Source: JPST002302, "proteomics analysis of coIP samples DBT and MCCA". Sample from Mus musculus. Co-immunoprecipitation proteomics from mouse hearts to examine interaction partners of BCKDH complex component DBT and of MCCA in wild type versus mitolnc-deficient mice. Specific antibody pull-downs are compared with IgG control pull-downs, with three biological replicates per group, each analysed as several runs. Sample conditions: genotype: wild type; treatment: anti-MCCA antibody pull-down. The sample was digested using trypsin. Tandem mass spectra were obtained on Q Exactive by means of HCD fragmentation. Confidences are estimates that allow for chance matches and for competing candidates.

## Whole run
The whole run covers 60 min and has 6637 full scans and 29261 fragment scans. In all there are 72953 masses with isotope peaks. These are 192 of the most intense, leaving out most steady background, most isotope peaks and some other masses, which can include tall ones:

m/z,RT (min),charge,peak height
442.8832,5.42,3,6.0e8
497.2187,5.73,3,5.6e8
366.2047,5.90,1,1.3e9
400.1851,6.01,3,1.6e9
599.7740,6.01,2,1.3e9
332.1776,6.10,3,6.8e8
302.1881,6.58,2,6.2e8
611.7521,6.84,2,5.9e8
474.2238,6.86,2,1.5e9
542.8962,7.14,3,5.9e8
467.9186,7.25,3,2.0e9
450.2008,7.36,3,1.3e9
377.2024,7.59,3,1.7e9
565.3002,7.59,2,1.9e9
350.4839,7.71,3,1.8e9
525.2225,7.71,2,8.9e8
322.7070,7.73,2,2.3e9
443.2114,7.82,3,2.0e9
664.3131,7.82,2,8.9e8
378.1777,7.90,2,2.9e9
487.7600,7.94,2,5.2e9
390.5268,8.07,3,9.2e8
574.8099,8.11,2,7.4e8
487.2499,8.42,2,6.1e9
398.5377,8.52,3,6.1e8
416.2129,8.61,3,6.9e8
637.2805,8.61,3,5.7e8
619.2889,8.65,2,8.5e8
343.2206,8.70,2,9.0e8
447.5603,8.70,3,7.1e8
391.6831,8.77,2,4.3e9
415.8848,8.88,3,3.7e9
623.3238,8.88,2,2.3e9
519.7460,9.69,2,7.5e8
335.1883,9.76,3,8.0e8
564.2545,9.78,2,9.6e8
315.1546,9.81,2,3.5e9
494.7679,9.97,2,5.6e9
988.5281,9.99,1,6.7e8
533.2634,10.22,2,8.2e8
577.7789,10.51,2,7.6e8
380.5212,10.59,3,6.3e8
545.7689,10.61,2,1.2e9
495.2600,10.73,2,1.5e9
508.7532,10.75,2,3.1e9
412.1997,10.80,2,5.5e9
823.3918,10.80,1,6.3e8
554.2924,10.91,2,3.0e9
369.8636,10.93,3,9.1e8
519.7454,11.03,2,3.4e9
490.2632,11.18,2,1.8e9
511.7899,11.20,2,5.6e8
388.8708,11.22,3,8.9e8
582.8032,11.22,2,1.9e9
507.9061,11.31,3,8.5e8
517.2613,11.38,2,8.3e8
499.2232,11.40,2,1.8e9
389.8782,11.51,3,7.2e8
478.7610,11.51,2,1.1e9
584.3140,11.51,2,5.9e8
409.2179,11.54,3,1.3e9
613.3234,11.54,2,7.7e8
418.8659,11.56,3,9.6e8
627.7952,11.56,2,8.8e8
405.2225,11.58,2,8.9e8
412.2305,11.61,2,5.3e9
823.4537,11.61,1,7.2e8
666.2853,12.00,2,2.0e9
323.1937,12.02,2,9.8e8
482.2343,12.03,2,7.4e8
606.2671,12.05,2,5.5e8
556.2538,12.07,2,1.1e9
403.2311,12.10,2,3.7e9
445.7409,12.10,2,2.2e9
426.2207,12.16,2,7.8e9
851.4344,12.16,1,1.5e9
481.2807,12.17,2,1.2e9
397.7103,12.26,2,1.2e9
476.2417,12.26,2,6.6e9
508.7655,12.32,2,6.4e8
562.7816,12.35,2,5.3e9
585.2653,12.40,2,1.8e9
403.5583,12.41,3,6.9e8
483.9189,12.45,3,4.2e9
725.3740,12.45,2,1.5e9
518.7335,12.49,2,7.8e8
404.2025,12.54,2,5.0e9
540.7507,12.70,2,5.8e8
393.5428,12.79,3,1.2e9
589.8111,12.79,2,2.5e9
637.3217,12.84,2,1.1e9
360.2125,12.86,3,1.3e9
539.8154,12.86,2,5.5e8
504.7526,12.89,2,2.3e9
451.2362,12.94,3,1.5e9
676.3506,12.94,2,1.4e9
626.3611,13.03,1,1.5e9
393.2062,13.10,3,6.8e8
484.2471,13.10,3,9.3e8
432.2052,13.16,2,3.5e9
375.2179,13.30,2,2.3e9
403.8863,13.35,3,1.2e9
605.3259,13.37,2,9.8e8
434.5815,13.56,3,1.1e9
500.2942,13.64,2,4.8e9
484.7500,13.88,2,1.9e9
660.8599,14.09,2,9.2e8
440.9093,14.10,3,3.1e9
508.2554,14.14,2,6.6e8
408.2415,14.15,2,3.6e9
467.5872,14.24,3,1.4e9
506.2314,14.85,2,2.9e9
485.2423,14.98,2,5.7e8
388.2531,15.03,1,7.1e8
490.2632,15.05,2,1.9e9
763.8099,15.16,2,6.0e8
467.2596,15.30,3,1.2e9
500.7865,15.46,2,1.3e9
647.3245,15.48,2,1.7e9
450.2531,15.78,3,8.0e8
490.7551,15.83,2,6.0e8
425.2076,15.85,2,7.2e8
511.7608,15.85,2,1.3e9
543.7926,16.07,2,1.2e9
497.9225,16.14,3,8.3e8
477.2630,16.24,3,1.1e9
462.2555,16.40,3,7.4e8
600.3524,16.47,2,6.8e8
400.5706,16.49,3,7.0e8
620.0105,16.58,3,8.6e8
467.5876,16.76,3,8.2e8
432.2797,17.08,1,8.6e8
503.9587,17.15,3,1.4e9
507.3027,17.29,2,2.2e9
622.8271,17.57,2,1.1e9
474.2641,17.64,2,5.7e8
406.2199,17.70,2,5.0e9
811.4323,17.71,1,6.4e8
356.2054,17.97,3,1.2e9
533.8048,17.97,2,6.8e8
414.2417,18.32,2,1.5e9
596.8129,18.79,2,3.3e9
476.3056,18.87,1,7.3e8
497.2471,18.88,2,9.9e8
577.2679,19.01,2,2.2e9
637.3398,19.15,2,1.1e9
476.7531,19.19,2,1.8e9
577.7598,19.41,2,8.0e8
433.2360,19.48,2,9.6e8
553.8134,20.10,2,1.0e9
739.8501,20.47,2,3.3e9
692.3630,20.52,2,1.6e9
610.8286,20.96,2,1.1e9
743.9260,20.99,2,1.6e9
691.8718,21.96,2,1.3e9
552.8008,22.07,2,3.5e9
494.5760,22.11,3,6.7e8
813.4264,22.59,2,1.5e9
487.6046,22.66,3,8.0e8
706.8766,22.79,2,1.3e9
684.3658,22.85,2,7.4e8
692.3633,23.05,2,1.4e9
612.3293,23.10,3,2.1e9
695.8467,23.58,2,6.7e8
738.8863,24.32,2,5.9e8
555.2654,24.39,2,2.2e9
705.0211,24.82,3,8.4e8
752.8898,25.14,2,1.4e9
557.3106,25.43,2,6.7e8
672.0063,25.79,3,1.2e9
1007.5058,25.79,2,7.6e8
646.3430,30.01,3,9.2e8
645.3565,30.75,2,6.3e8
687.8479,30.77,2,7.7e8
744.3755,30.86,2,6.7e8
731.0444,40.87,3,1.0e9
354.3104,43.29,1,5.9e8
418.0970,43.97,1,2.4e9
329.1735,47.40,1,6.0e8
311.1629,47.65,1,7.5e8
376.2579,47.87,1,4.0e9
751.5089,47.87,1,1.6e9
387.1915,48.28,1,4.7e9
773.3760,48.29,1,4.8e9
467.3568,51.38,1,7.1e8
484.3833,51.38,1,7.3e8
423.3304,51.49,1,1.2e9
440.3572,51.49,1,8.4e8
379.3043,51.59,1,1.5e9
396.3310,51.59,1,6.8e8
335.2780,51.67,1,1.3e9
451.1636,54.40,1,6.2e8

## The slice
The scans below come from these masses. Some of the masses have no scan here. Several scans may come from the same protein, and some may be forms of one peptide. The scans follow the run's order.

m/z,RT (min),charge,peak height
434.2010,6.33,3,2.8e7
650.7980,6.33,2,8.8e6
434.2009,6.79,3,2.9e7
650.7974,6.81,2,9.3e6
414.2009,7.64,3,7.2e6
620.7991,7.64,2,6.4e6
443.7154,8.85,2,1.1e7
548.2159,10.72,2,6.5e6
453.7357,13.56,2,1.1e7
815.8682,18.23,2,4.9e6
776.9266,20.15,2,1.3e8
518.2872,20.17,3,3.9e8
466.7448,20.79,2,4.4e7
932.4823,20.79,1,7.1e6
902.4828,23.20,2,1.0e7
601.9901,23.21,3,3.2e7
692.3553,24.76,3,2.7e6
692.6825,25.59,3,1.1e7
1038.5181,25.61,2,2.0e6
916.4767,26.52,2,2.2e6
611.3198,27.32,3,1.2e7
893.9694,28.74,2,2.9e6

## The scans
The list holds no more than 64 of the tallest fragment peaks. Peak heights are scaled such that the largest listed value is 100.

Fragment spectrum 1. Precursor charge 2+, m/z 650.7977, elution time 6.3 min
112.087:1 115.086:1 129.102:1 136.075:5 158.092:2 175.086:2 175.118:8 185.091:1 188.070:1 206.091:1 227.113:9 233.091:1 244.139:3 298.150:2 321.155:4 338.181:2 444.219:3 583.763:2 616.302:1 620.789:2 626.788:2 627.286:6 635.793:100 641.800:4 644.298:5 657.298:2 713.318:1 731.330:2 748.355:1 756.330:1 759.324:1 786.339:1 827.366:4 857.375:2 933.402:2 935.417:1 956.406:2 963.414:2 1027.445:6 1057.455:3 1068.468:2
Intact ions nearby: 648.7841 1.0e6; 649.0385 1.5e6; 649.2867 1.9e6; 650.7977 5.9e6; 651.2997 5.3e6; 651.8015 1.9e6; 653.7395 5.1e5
Matched peaks:
ion	m/z
b2-NH3	227.113
b6	644.298
imm. Y	136.075
p-H2O^2	641.800
y9	1057.455
b4	444.219
b2	244.139
b7	731.330
y7	857.375
y5	657.298
b3-NH3	298.150
imm. R-NH3	112.087
b7-H2O	713.318
a6	616.302
y6	786.339
Matches:
1) SRAEAESM[Oxidation]YQI (near certain)

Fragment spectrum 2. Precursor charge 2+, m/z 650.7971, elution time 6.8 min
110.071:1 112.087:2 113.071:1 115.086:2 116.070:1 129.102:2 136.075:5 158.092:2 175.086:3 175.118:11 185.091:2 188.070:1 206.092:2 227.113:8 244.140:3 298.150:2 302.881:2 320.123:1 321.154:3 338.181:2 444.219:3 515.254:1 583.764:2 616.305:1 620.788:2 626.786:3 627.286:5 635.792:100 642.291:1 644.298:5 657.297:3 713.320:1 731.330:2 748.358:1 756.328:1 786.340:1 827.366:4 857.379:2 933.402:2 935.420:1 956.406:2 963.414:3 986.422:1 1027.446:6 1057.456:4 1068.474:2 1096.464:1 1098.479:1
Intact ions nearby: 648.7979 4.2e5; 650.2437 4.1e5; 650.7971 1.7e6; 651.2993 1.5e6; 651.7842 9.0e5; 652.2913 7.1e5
The same precursor as scan 1 and at about the same time. Recurring here: scan 1's b2, b4, b6, b7, y5, y6, y7 and y9.
Matched peaks:
ion	m/z
b2-NH3	227.113
b6	644.298
b6-NH3	627.286
imm. Y	136.075
y9	1057.456
b2	244.140
y5	657.297
b4	444.219
y7	857.379
b3-NH3	298.150
b7	731.330
imm. R-NH3	112.087
b7-H2O	713.320
p-NH3^2	642.291
y8	986.422
b5	515.254
a6	616.305
y6	786.340
Matches:
1) SRAEAESM[Oxidation]YQI (near certain)

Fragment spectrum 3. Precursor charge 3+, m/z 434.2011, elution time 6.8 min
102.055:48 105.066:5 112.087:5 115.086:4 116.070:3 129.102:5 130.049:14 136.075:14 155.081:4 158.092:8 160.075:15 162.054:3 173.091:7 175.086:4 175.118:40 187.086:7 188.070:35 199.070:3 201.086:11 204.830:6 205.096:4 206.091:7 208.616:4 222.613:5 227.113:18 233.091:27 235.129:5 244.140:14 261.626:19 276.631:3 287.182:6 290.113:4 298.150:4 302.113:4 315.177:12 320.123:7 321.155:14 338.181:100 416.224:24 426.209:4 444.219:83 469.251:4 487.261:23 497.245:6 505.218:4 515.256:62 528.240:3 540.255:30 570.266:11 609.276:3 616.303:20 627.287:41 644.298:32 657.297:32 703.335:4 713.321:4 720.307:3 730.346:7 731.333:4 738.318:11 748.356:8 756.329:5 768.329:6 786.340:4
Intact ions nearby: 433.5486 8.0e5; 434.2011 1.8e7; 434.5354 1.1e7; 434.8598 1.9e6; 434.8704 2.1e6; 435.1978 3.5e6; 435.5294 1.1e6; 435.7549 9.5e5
The same neutral mass as scan 1, at another charge and at about the same time. Shared peaks include scan 1's b2, b4, b6, b7 and y6.
Matched peaks:
ion	m/z
b4	444.219
b5	515.256
imm. E	102.055
b6	644.298
a4	416.224
a5	487.261
a6	616.303
b2-NH3	227.113
imm. Y	136.075
b2	244.140
b3	315.177
b3^2	158.092
b5-H2O	497.245
y6-H2O	768.329
a3	287.182
b4^2	222.613
imm. R-NH3	112.087
b7-H2O	713.321
b3-NH3	298.150
b7	731.333
a7	703.335
y6	786.340
b4-H2O	426.209
Matches:
1) SRAEAESM[Oxidation]YQI (very likely)

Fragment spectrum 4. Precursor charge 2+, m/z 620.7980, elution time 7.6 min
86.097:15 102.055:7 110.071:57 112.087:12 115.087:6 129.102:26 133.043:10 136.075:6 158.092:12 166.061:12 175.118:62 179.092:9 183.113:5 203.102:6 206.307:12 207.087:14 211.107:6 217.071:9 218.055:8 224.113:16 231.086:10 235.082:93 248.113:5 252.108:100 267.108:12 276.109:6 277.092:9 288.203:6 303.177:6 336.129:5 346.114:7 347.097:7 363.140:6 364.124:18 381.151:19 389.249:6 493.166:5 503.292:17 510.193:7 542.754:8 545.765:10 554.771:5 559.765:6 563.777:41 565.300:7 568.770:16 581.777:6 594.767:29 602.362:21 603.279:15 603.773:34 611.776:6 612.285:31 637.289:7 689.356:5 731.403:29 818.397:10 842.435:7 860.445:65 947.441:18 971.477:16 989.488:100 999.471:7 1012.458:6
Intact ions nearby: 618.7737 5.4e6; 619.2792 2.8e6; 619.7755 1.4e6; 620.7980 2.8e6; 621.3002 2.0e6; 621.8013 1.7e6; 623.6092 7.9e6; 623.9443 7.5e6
Matched peaks:
ion	m/z
b2	252.108
y8	989.488
b2-NH3	235.082
y7	860.445
y1	175.118
imm. H	110.071
y9^2	563.777
p-NH3^2	612.285
y6	731.403
y5	602.362
b3	381.151
b3-NH3	364.124
y4	503.292
a2	224.113
y8-H2O	971.477
imm. L/I	86.097
y1-NH3	158.092
HE internal	267.108
imm. R-NH3	112.087
imm. E	102.055
b4	510.193
y7-H2O	842.435
b3-H2O	363.140
y2	288.203
y3	389.249
b4-NH3	493.166
y9-H2O^2	554.771
Matches:
1) NHEEEVNTLR (near certain)

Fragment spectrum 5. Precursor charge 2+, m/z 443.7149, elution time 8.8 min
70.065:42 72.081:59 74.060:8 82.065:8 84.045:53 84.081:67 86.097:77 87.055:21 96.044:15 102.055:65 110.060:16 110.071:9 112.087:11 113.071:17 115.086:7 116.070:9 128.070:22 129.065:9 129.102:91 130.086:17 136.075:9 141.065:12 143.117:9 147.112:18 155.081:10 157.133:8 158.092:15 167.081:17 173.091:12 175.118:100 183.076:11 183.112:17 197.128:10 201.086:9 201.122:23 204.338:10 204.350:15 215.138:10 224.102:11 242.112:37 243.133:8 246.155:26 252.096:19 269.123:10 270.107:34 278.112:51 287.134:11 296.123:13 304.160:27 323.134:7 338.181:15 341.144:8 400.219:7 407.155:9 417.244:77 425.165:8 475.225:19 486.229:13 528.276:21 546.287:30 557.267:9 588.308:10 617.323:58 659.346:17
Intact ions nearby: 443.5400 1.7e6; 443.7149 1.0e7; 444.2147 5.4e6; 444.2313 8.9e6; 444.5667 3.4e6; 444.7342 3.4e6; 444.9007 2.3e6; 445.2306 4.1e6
Matched peaks:
ion	m/z
y1	175.118
imm. L/I	86.097
y3	417.244
imm. E	102.055
y5	617.323
imm. E-H2O	84.045
a2	242.112
b2	270.107
y4	546.287
y2	304.160
a1	128.070
imm. N	87.055
y4-H2O	528.276
b2-H2O	252.096
y1-NH3	158.092
y2-NH3	287.134
imm. R-NH3	112.087
b3	341.144
b3-H2O	323.134
y3-NH3	400.219
Matches:
1) [Delta:H(2)C(2)]-ENAELER (likely)

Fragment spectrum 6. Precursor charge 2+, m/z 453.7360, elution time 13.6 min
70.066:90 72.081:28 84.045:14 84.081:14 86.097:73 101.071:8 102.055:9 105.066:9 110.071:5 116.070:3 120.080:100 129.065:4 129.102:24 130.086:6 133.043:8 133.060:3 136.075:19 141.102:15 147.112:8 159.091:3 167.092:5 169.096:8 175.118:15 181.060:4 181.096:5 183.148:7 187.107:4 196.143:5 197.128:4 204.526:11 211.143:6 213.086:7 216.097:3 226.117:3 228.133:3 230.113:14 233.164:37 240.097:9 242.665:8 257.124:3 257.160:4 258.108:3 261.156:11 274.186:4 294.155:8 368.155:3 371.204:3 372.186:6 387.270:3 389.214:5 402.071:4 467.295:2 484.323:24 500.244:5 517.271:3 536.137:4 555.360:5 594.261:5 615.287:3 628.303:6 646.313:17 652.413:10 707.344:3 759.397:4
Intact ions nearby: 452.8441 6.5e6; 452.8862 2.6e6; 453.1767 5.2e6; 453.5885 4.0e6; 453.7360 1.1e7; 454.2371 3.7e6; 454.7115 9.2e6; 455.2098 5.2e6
Matched peaks:
ion	m/z
imm. F	120.080
imm. L/I	86.097
a2	233.164
y1-H2O	129.102
b5	646.313
imm. K-NH3	84.081
imm. E-H2O	84.045
b2	261.156
imm. E	102.055
imm. Q	101.071
y1	147.112
b5-H2O	628.303
b3-H2O	372.186
y1-NH3	130.086
b4-H2O	500.244
y3	389.214
y6	759.397
y3-H2O	371.204
y4	517.271
Matches:
1) FLEQQNK (near certain)

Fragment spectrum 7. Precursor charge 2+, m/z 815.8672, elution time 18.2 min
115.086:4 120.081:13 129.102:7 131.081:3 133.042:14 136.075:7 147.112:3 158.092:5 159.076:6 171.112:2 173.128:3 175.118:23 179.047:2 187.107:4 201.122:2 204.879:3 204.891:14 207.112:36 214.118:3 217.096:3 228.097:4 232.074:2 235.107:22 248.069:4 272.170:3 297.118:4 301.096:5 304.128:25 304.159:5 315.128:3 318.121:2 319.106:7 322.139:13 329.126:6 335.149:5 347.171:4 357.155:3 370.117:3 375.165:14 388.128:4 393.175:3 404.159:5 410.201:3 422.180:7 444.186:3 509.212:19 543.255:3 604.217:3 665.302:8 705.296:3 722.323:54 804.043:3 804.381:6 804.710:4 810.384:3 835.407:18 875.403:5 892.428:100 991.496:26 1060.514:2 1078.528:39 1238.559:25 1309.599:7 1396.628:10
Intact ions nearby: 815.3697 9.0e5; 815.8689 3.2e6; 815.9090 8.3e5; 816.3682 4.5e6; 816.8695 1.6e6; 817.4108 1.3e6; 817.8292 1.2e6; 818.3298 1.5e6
Matched peaks:
ion	m/z
y8	892.428
y6	722.323
y10	1078.528
a2	207.112
y9	991.496
y11	1238.559
b3-H2O	304.128
y1	175.118
b2	235.107
y4	509.212
y7	835.407
imm. C(cam)	133.042
b4-H2O	375.165
imm. F	120.081
b3	322.139
y13	1396.628
y5	665.302
y12	1309.599
y3	422.180
SAC[Carbamidomethyl] internal	319.106
SA internal	159.076
SAC[Carbamidomethyl]-H2O internal	301.096
y1-NH3	158.092
y2	335.149
C[Carbamidomethyl]SVG internal	404.159
y8-NH3	875.403
C[Carbamidomethyl]S internal	248.069
SV internal	187.107
b4	393.175
SA-CO internal	131.081
GK[Formyl] internal	214.118
y6-NH3	705.296
b2-H2O	217.096
y10-H2O	1060.514
AC[Carbamidomethyl] internal	232.074
y2-NH3	318.121
GL internal	171.112
Matches:
1) SFSAC[Carbamidomethyl]SVGLGK[Formyl]SSC[Carbamidomethyl]R (very likely)

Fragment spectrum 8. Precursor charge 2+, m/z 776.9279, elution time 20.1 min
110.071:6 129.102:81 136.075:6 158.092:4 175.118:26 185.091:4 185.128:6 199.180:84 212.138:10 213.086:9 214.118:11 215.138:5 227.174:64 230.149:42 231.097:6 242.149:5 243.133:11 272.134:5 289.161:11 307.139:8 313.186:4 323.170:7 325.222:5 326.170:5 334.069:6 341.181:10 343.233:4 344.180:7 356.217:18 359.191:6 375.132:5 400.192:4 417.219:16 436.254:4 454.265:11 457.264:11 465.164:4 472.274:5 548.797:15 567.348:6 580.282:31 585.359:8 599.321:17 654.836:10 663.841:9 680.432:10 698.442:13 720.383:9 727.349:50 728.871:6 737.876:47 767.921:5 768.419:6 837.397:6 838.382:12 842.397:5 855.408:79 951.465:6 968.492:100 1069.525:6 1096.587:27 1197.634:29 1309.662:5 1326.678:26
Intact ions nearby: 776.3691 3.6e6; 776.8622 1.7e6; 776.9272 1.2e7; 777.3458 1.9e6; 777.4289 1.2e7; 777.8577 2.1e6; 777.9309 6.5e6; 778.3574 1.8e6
Matched peaks:
ion	m/z
y7	968.492
a2	199.180
y6	855.408
b2	227.174
y5	727.349
TK internal	230.149
y4	580.282
y9	1197.634
y8	1096.587
y10	1326.678
y1	175.118
b3	356.217
y9^2	599.321
y3	417.219
y8^2	548.797
b6	698.442
y6-NH3	838.382
LE internal	243.133
y2	289.161
b4	457.264
b6-H2O	680.432
TK-H2O internal	212.138
ETK-H2O internal	341.181
y10-H2O^2	654.836
y11^2	720.383
y10^2	663.841
ET-H2O internal	213.086
b5	585.359
LET internal	344.180
p-NH3^2	768.419
ET internal	231.097
imm. Y	136.075
y7-NH3	951.465
b5-H2O	567.348
ETK internal	359.191
LETK internal	472.274
y2-NH3	272.134
p-H2O^2	767.921
TKL-H2O internal	325.222
LQ internal	242.149
LE-CO internal	215.138
LET-H2O internal	326.170
TKL internal	343.233
y1-NH3	158.092
y3-NH3	400.192
Matches:
1) LLETKLQFYQNR (near certain)

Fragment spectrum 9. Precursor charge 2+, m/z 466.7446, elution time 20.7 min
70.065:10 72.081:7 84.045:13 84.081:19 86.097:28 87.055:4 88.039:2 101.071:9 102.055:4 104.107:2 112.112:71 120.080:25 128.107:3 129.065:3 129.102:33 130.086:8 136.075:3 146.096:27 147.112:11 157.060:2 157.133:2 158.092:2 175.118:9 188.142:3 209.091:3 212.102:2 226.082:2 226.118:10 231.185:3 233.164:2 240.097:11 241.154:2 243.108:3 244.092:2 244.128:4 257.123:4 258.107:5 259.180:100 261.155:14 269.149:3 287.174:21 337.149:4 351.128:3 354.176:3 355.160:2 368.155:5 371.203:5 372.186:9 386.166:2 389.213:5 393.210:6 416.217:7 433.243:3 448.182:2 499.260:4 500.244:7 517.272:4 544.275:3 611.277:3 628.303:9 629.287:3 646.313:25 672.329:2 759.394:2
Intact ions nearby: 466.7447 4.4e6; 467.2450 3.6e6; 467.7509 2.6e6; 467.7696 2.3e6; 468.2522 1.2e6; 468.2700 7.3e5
Compared with scan 6, the neutral mass is about 26.02 Da heavier. Shared peaks include scan 6's y1, y3, y4 and y6. Moved by the same mass: that scan's b2 to 287.174, b5 to 672.329.
Matched peaks:
ion	m/z
a2	259.180
y1-H2O	129.102
imm. L/I	86.097
a1	146.096
y5	646.313
imm. F	120.080
b2	287.174
imm. K-NH3	84.081
y2	261.155
imm. E-H2O	84.045
y1	147.112
EQ-H2O internal	240.097
y3-NH3	372.186
y5-H2O	628.303
imm. Q	101.071
y1-NH3	130.086
y4-NH3	500.244
b3	416.217
y3-H2O	371.203
y3	389.213
EQ internal	258.107
EQQ-H2O internal	368.155
y4-H2O	499.260
y2-NH3	244.128
y4	517.272
imm. E	102.055
imm. N	87.055
QQ internal	257.123
b4	544.275
QN internal	243.108
y5-NH3	629.287
EQQ internal	386.166
y6	759.394
b5	672.329
Matches:
1) [Delta:H(2)C(2)]-FLEQQNK (very likely)

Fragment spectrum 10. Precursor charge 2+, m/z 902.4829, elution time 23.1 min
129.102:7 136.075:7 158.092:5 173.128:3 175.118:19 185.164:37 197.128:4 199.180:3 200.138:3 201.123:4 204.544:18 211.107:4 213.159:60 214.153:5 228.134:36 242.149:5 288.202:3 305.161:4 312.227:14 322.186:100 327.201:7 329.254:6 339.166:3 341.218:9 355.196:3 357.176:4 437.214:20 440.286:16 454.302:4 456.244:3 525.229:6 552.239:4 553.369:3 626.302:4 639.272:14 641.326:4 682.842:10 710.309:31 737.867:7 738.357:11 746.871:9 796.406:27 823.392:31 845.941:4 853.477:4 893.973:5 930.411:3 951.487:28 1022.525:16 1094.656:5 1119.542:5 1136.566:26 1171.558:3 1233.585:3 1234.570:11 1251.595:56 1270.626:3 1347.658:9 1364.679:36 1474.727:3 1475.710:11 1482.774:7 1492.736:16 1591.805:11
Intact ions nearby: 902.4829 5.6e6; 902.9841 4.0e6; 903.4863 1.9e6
Matched peaks:
ion	m/z
y2	322.186
b2	213.159
y11	1251.595
a2	185.164
y12	1364.679
VQ internal	228.134
y7	823.392
y6	710.309
y8	951.487
y14^2	796.406
y10	1136.566
y3	437.214
y1	175.118
y13	1492.736
y9	1022.525
b4	440.286
b3	312.227
y5	639.272
y11-NH3	1234.570
y14	1591.805
y13-NH3	1475.710
y13-NH3^2	738.357
y12^2	682.842
VQI internal	341.218
y13^2	746.871
y12-NH3	1347.658
VVQ internal	327.201
b14	1482.774
y13-H2O^2	737.867
p-NH3^2	893.973
QI internal	242.149
QI-CO internal	214.153
b10	1094.656
y10-NH3	1119.542
y1-NH3	158.092
QID internal	357.176
y2-NH3	305.161
y11^2	626.302
b8	853.477
y4	552.239
y15^2	845.941
VQID internal	456.244
y13-H2O	1474.727
AK internal	200.138
y11-H2O	1233.585
b5	553.369
Matches:
1) LVVQIDNAKLASDDFR (near certain)

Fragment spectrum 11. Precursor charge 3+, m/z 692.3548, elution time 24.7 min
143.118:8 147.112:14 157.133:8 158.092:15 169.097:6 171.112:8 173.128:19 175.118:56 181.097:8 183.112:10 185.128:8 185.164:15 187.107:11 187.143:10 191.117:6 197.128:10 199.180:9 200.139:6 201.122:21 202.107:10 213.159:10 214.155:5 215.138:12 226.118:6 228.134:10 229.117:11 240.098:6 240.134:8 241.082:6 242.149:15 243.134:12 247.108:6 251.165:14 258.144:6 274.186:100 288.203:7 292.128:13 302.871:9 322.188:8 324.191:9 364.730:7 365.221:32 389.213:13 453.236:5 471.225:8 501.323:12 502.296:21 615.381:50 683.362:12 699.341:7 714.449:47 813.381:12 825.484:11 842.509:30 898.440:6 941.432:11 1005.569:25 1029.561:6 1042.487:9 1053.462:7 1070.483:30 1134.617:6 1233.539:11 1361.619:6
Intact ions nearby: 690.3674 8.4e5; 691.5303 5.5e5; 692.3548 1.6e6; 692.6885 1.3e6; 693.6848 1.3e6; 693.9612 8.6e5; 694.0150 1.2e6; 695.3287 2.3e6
Matched peaks:
ion	m/z
y2	274.186
y1	175.118
y5	615.381
y6	714.449
b9	1070.483
y7	842.509
y8	1005.569
DL-CO internal	201.122
y4	502.296
y1-NH3	158.092
VL-CO internal	185.164
YQ internal	292.128
y3	389.213
LE-CO internal	215.138
b7	813.381
LE internal	243.134
DL internal	229.117
y7-NH3	825.484
b8	941.432
b10	1233.539
QV internal	228.134
VL internal	213.159
a9	1042.487
b8^2	471.225
b9-NH3	1053.462
b6	699.341
QV-CO internal	200.139
a3	258.144
y9	1134.617
Matches:
1) GDLERQNQEYQVLLDVR (near certain)

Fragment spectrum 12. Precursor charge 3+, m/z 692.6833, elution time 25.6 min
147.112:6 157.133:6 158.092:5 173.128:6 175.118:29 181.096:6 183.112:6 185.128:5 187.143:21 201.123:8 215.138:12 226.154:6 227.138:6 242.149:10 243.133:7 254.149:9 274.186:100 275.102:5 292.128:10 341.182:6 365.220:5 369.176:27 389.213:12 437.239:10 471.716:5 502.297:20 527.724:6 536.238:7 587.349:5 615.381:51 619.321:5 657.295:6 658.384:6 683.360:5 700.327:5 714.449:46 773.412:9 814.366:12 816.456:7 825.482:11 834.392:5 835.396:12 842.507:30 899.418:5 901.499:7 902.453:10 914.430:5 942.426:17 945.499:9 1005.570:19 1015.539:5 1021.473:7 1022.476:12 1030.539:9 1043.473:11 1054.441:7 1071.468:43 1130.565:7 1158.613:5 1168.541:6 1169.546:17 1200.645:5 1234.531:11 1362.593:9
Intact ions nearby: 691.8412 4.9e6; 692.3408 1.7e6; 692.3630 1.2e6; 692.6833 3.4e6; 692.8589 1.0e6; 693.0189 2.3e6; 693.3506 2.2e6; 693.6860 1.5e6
Compared with scan 11, this peptide measures about 0.99 Da heavier. Recurring here: that scan's y1, y2, y3, y4, y5, y6, y7 and y8. Shifted by that mass, divided by the ion's charge: that scan's b6 to 700.327, b7 to 814.366, b8 to 942.426, b8^2 to 471.716, b9 to 1071.468.
Matched peaks:
ion	m/z
y2	274.186
y5	615.381
y6	714.449
b9	1071.468
y7	842.507
y1	175.118
y4	502.297
y8	1005.570
b8	942.426
LE-CO internal	215.138
b7	814.366
y3	389.213
y7-NH3	825.482
b10	1234.531
a9	1043.473
YQ internal	292.128
b11	1362.593
LE internal	243.133
b9-NH3	1054.441
b9^2	536.238
b9-NH3^2	527.724
y1-NH3	158.092
b6	700.327
a8	914.430
b8^2	471.716
Matches:
1) GDLERQ[Deamidated]NQEYQVLLDVR (likely)
2) GDLERQN[Deamidated]QEYQVLLDVR (long shot)

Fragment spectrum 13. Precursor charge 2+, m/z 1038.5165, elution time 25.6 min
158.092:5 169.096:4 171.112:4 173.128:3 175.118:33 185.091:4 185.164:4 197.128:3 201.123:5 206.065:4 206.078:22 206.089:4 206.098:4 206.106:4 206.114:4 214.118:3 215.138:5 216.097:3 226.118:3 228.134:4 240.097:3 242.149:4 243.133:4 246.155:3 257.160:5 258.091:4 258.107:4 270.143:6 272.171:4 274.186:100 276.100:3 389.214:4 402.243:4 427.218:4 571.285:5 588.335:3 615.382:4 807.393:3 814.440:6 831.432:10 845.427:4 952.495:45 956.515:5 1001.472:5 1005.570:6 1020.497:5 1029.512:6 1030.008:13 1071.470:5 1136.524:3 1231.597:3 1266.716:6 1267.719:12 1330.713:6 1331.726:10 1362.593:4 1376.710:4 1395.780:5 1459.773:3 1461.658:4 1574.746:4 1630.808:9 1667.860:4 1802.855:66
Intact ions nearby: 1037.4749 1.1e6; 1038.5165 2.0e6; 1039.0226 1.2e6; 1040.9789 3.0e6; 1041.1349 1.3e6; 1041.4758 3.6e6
Relative to scan 11, this peptide measures about 0.98 Da heavier. The peaks in common include that scan's y1, y2, y3, y5 and y8. Shifted by that mass: scan 11's b9 to 1071.470.
Matched peaks:
ion	m/z
y2	274.186
b15	1802.855
y15^2	952.495
y1	175.118
p-NH3^2	1030.008
y13^2	831.432
y8	1005.570
p-H2O^2	1029.512
LE-CO internal	215.138
b9	1071.470
y1-NH3	158.092
y2-NH3	257.160
b5	571.285
LE internal	243.133
y11	1376.710
b12	1461.658
QV internal	228.134
y5	615.382
y3	389.214
b11	1362.593
QE internal	258.107
b13	1574.746
QE-H2O internal	240.097
Matches:
1) GDLERQ[Deamidated]NQEYQVLLDVR (very likely)
2) GDLERQNQ[Deamidated]EYQVLLDVR (long shot)

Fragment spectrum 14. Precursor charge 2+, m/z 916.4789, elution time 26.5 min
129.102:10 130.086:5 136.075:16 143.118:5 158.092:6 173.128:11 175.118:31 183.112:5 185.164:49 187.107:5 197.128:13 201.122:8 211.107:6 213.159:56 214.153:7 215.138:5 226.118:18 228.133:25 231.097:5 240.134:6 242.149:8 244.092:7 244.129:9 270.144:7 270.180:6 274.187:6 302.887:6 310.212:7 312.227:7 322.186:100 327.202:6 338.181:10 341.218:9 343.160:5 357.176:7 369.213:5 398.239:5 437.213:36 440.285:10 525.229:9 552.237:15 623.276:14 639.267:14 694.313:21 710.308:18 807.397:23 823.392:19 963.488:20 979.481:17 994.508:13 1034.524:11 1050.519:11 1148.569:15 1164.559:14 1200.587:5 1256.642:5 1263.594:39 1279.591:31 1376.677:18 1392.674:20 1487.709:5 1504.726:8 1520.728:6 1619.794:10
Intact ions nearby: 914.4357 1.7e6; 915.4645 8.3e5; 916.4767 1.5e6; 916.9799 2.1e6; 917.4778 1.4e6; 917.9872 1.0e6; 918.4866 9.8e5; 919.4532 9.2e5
Relative to scan 10, the neutral mass is about 27.99 Da heavier. The peaks in common include scan 10's b4, y1, y2, y3, y4, y5, y6 and y7. Shifted by that mass: that scan's y8 to 979.481, y9 to 1050.519, y10 to 1164.559, y11 to 1279.591, y12 to 1392.674.
Matched peaks:
ion	m/z
y2	322.186
b2	213.159
a2	185.164
y3	437.213
y1	175.118
y11	1279.591
VQ internal	228.133
y12	1392.674
y7	823.392
y6	710.308
y8	979.481
y4	552.237
y10	1164.559
y5	639.267
y9	1050.519
y14	1619.794
b4	440.285
VQI internal	341.218
QI internal	242.149
QI-CO internal	214.153
QID internal	357.176
b3	312.227
K[Formyl]L internal	270.180
y13	1520.728
y1-NH3	158.092
VVQ internal	327.202
IDN internal	343.160
Matches:
1) LVVQIDNAK[Formyl]LASDDFR (very likely)

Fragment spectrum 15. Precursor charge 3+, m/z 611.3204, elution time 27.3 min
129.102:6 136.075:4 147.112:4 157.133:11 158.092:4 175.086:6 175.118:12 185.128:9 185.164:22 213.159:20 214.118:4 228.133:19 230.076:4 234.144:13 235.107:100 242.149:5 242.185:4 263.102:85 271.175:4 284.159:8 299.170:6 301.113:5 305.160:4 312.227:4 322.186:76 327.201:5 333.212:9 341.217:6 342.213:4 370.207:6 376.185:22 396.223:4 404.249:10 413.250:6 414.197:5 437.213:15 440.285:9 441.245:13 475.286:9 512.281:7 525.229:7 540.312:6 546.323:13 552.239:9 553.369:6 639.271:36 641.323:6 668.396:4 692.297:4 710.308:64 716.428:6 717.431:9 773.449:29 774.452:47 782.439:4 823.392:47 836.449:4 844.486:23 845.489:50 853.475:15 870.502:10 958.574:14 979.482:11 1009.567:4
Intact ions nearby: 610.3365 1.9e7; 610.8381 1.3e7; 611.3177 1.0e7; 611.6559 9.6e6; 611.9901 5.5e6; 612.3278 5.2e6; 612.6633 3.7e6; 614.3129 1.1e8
The same neutral mass as scan 14, at another charge. Shared peaks include that scan's y1, y2, y3, y4, y5, y6, y7 and y8.
Matched peaks:
ion	m/z
y2	322.186
y6	710.308
y7	823.392
y5	639.271
a2	185.164
b2	213.159
b8	853.475
y3	437.213
y1	175.118
y8	979.482
b4	440.285
y4	552.239
b5	553.369
VQI internal	341.217
IDNA internal	414.197
DNA internal	301.113
VVQ internal	327.201
y1-NH3	158.092
y2-NH3	305.160
b7	782.439
b6	668.396
b3	312.227
b8-NH3	836.449
b9	1009.567
y6-H2O	692.297
Matches:
1) LVVQIDNAK[Formyl]LASDDFR (very likely)

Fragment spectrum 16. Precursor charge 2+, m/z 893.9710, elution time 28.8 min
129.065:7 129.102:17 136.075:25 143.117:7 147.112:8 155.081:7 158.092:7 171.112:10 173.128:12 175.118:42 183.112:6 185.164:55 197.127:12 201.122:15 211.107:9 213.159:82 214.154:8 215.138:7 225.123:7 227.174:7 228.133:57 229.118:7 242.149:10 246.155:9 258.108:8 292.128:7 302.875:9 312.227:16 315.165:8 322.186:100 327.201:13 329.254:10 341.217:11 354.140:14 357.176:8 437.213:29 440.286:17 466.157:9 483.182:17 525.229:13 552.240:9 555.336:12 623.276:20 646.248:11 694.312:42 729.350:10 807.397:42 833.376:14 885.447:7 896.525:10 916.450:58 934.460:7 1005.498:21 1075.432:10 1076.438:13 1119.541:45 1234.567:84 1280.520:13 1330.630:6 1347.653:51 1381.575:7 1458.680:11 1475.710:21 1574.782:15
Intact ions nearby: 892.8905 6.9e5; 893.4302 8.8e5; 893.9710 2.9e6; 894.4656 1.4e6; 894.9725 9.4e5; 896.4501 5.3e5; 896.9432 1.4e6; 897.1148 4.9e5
Matched peaks: nothing assigned
Matches: no peptide assigned

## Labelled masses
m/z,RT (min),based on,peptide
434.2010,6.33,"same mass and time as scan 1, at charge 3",SRAEAESM[Oxidation]YQI
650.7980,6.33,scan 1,SRAEAESM[Oxidation]YQI
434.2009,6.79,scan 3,SRAEAESM[Oxidation]YQI
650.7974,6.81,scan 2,SRAEAESM[Oxidation]YQI
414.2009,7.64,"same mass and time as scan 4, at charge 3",NHEEEVNTLR
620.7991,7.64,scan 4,NHEEEVNTLR
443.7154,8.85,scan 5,[Delta:H(2)C(2)]-ENAELER (uncertain)
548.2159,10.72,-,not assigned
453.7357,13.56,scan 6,FLEQQNK
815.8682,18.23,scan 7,SFSAC[Carbamidomethyl]SVGLGK[Formyl]SSC[Carbamidomethyl]R
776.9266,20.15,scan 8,LLETKLQFYQNR
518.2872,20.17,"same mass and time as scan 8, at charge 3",LLETKLQFYQNR
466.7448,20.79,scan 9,[Delta:H(2)C(2)]-FLEQQNK
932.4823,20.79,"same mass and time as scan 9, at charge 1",[Delta:H(2)C(2)]-FLEQQNK
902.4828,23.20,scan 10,LVVQIDNAKLASDDFR
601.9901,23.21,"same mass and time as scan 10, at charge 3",LVVQIDNAKLASDDFR
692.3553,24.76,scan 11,GDLERQNQEYQVLLDVR
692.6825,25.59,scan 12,GDLERQ[Deamidated]NQEYQVLLDVR (site uncertain)
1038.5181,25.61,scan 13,GDLERQ[Deamidated]NQEYQVLLDVR (site uncertain)
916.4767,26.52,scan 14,LVVQIDNAK[Formyl]LASDDFR
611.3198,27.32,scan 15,LVVQIDNAK[Formyl]LASDDFR
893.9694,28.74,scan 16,not assigned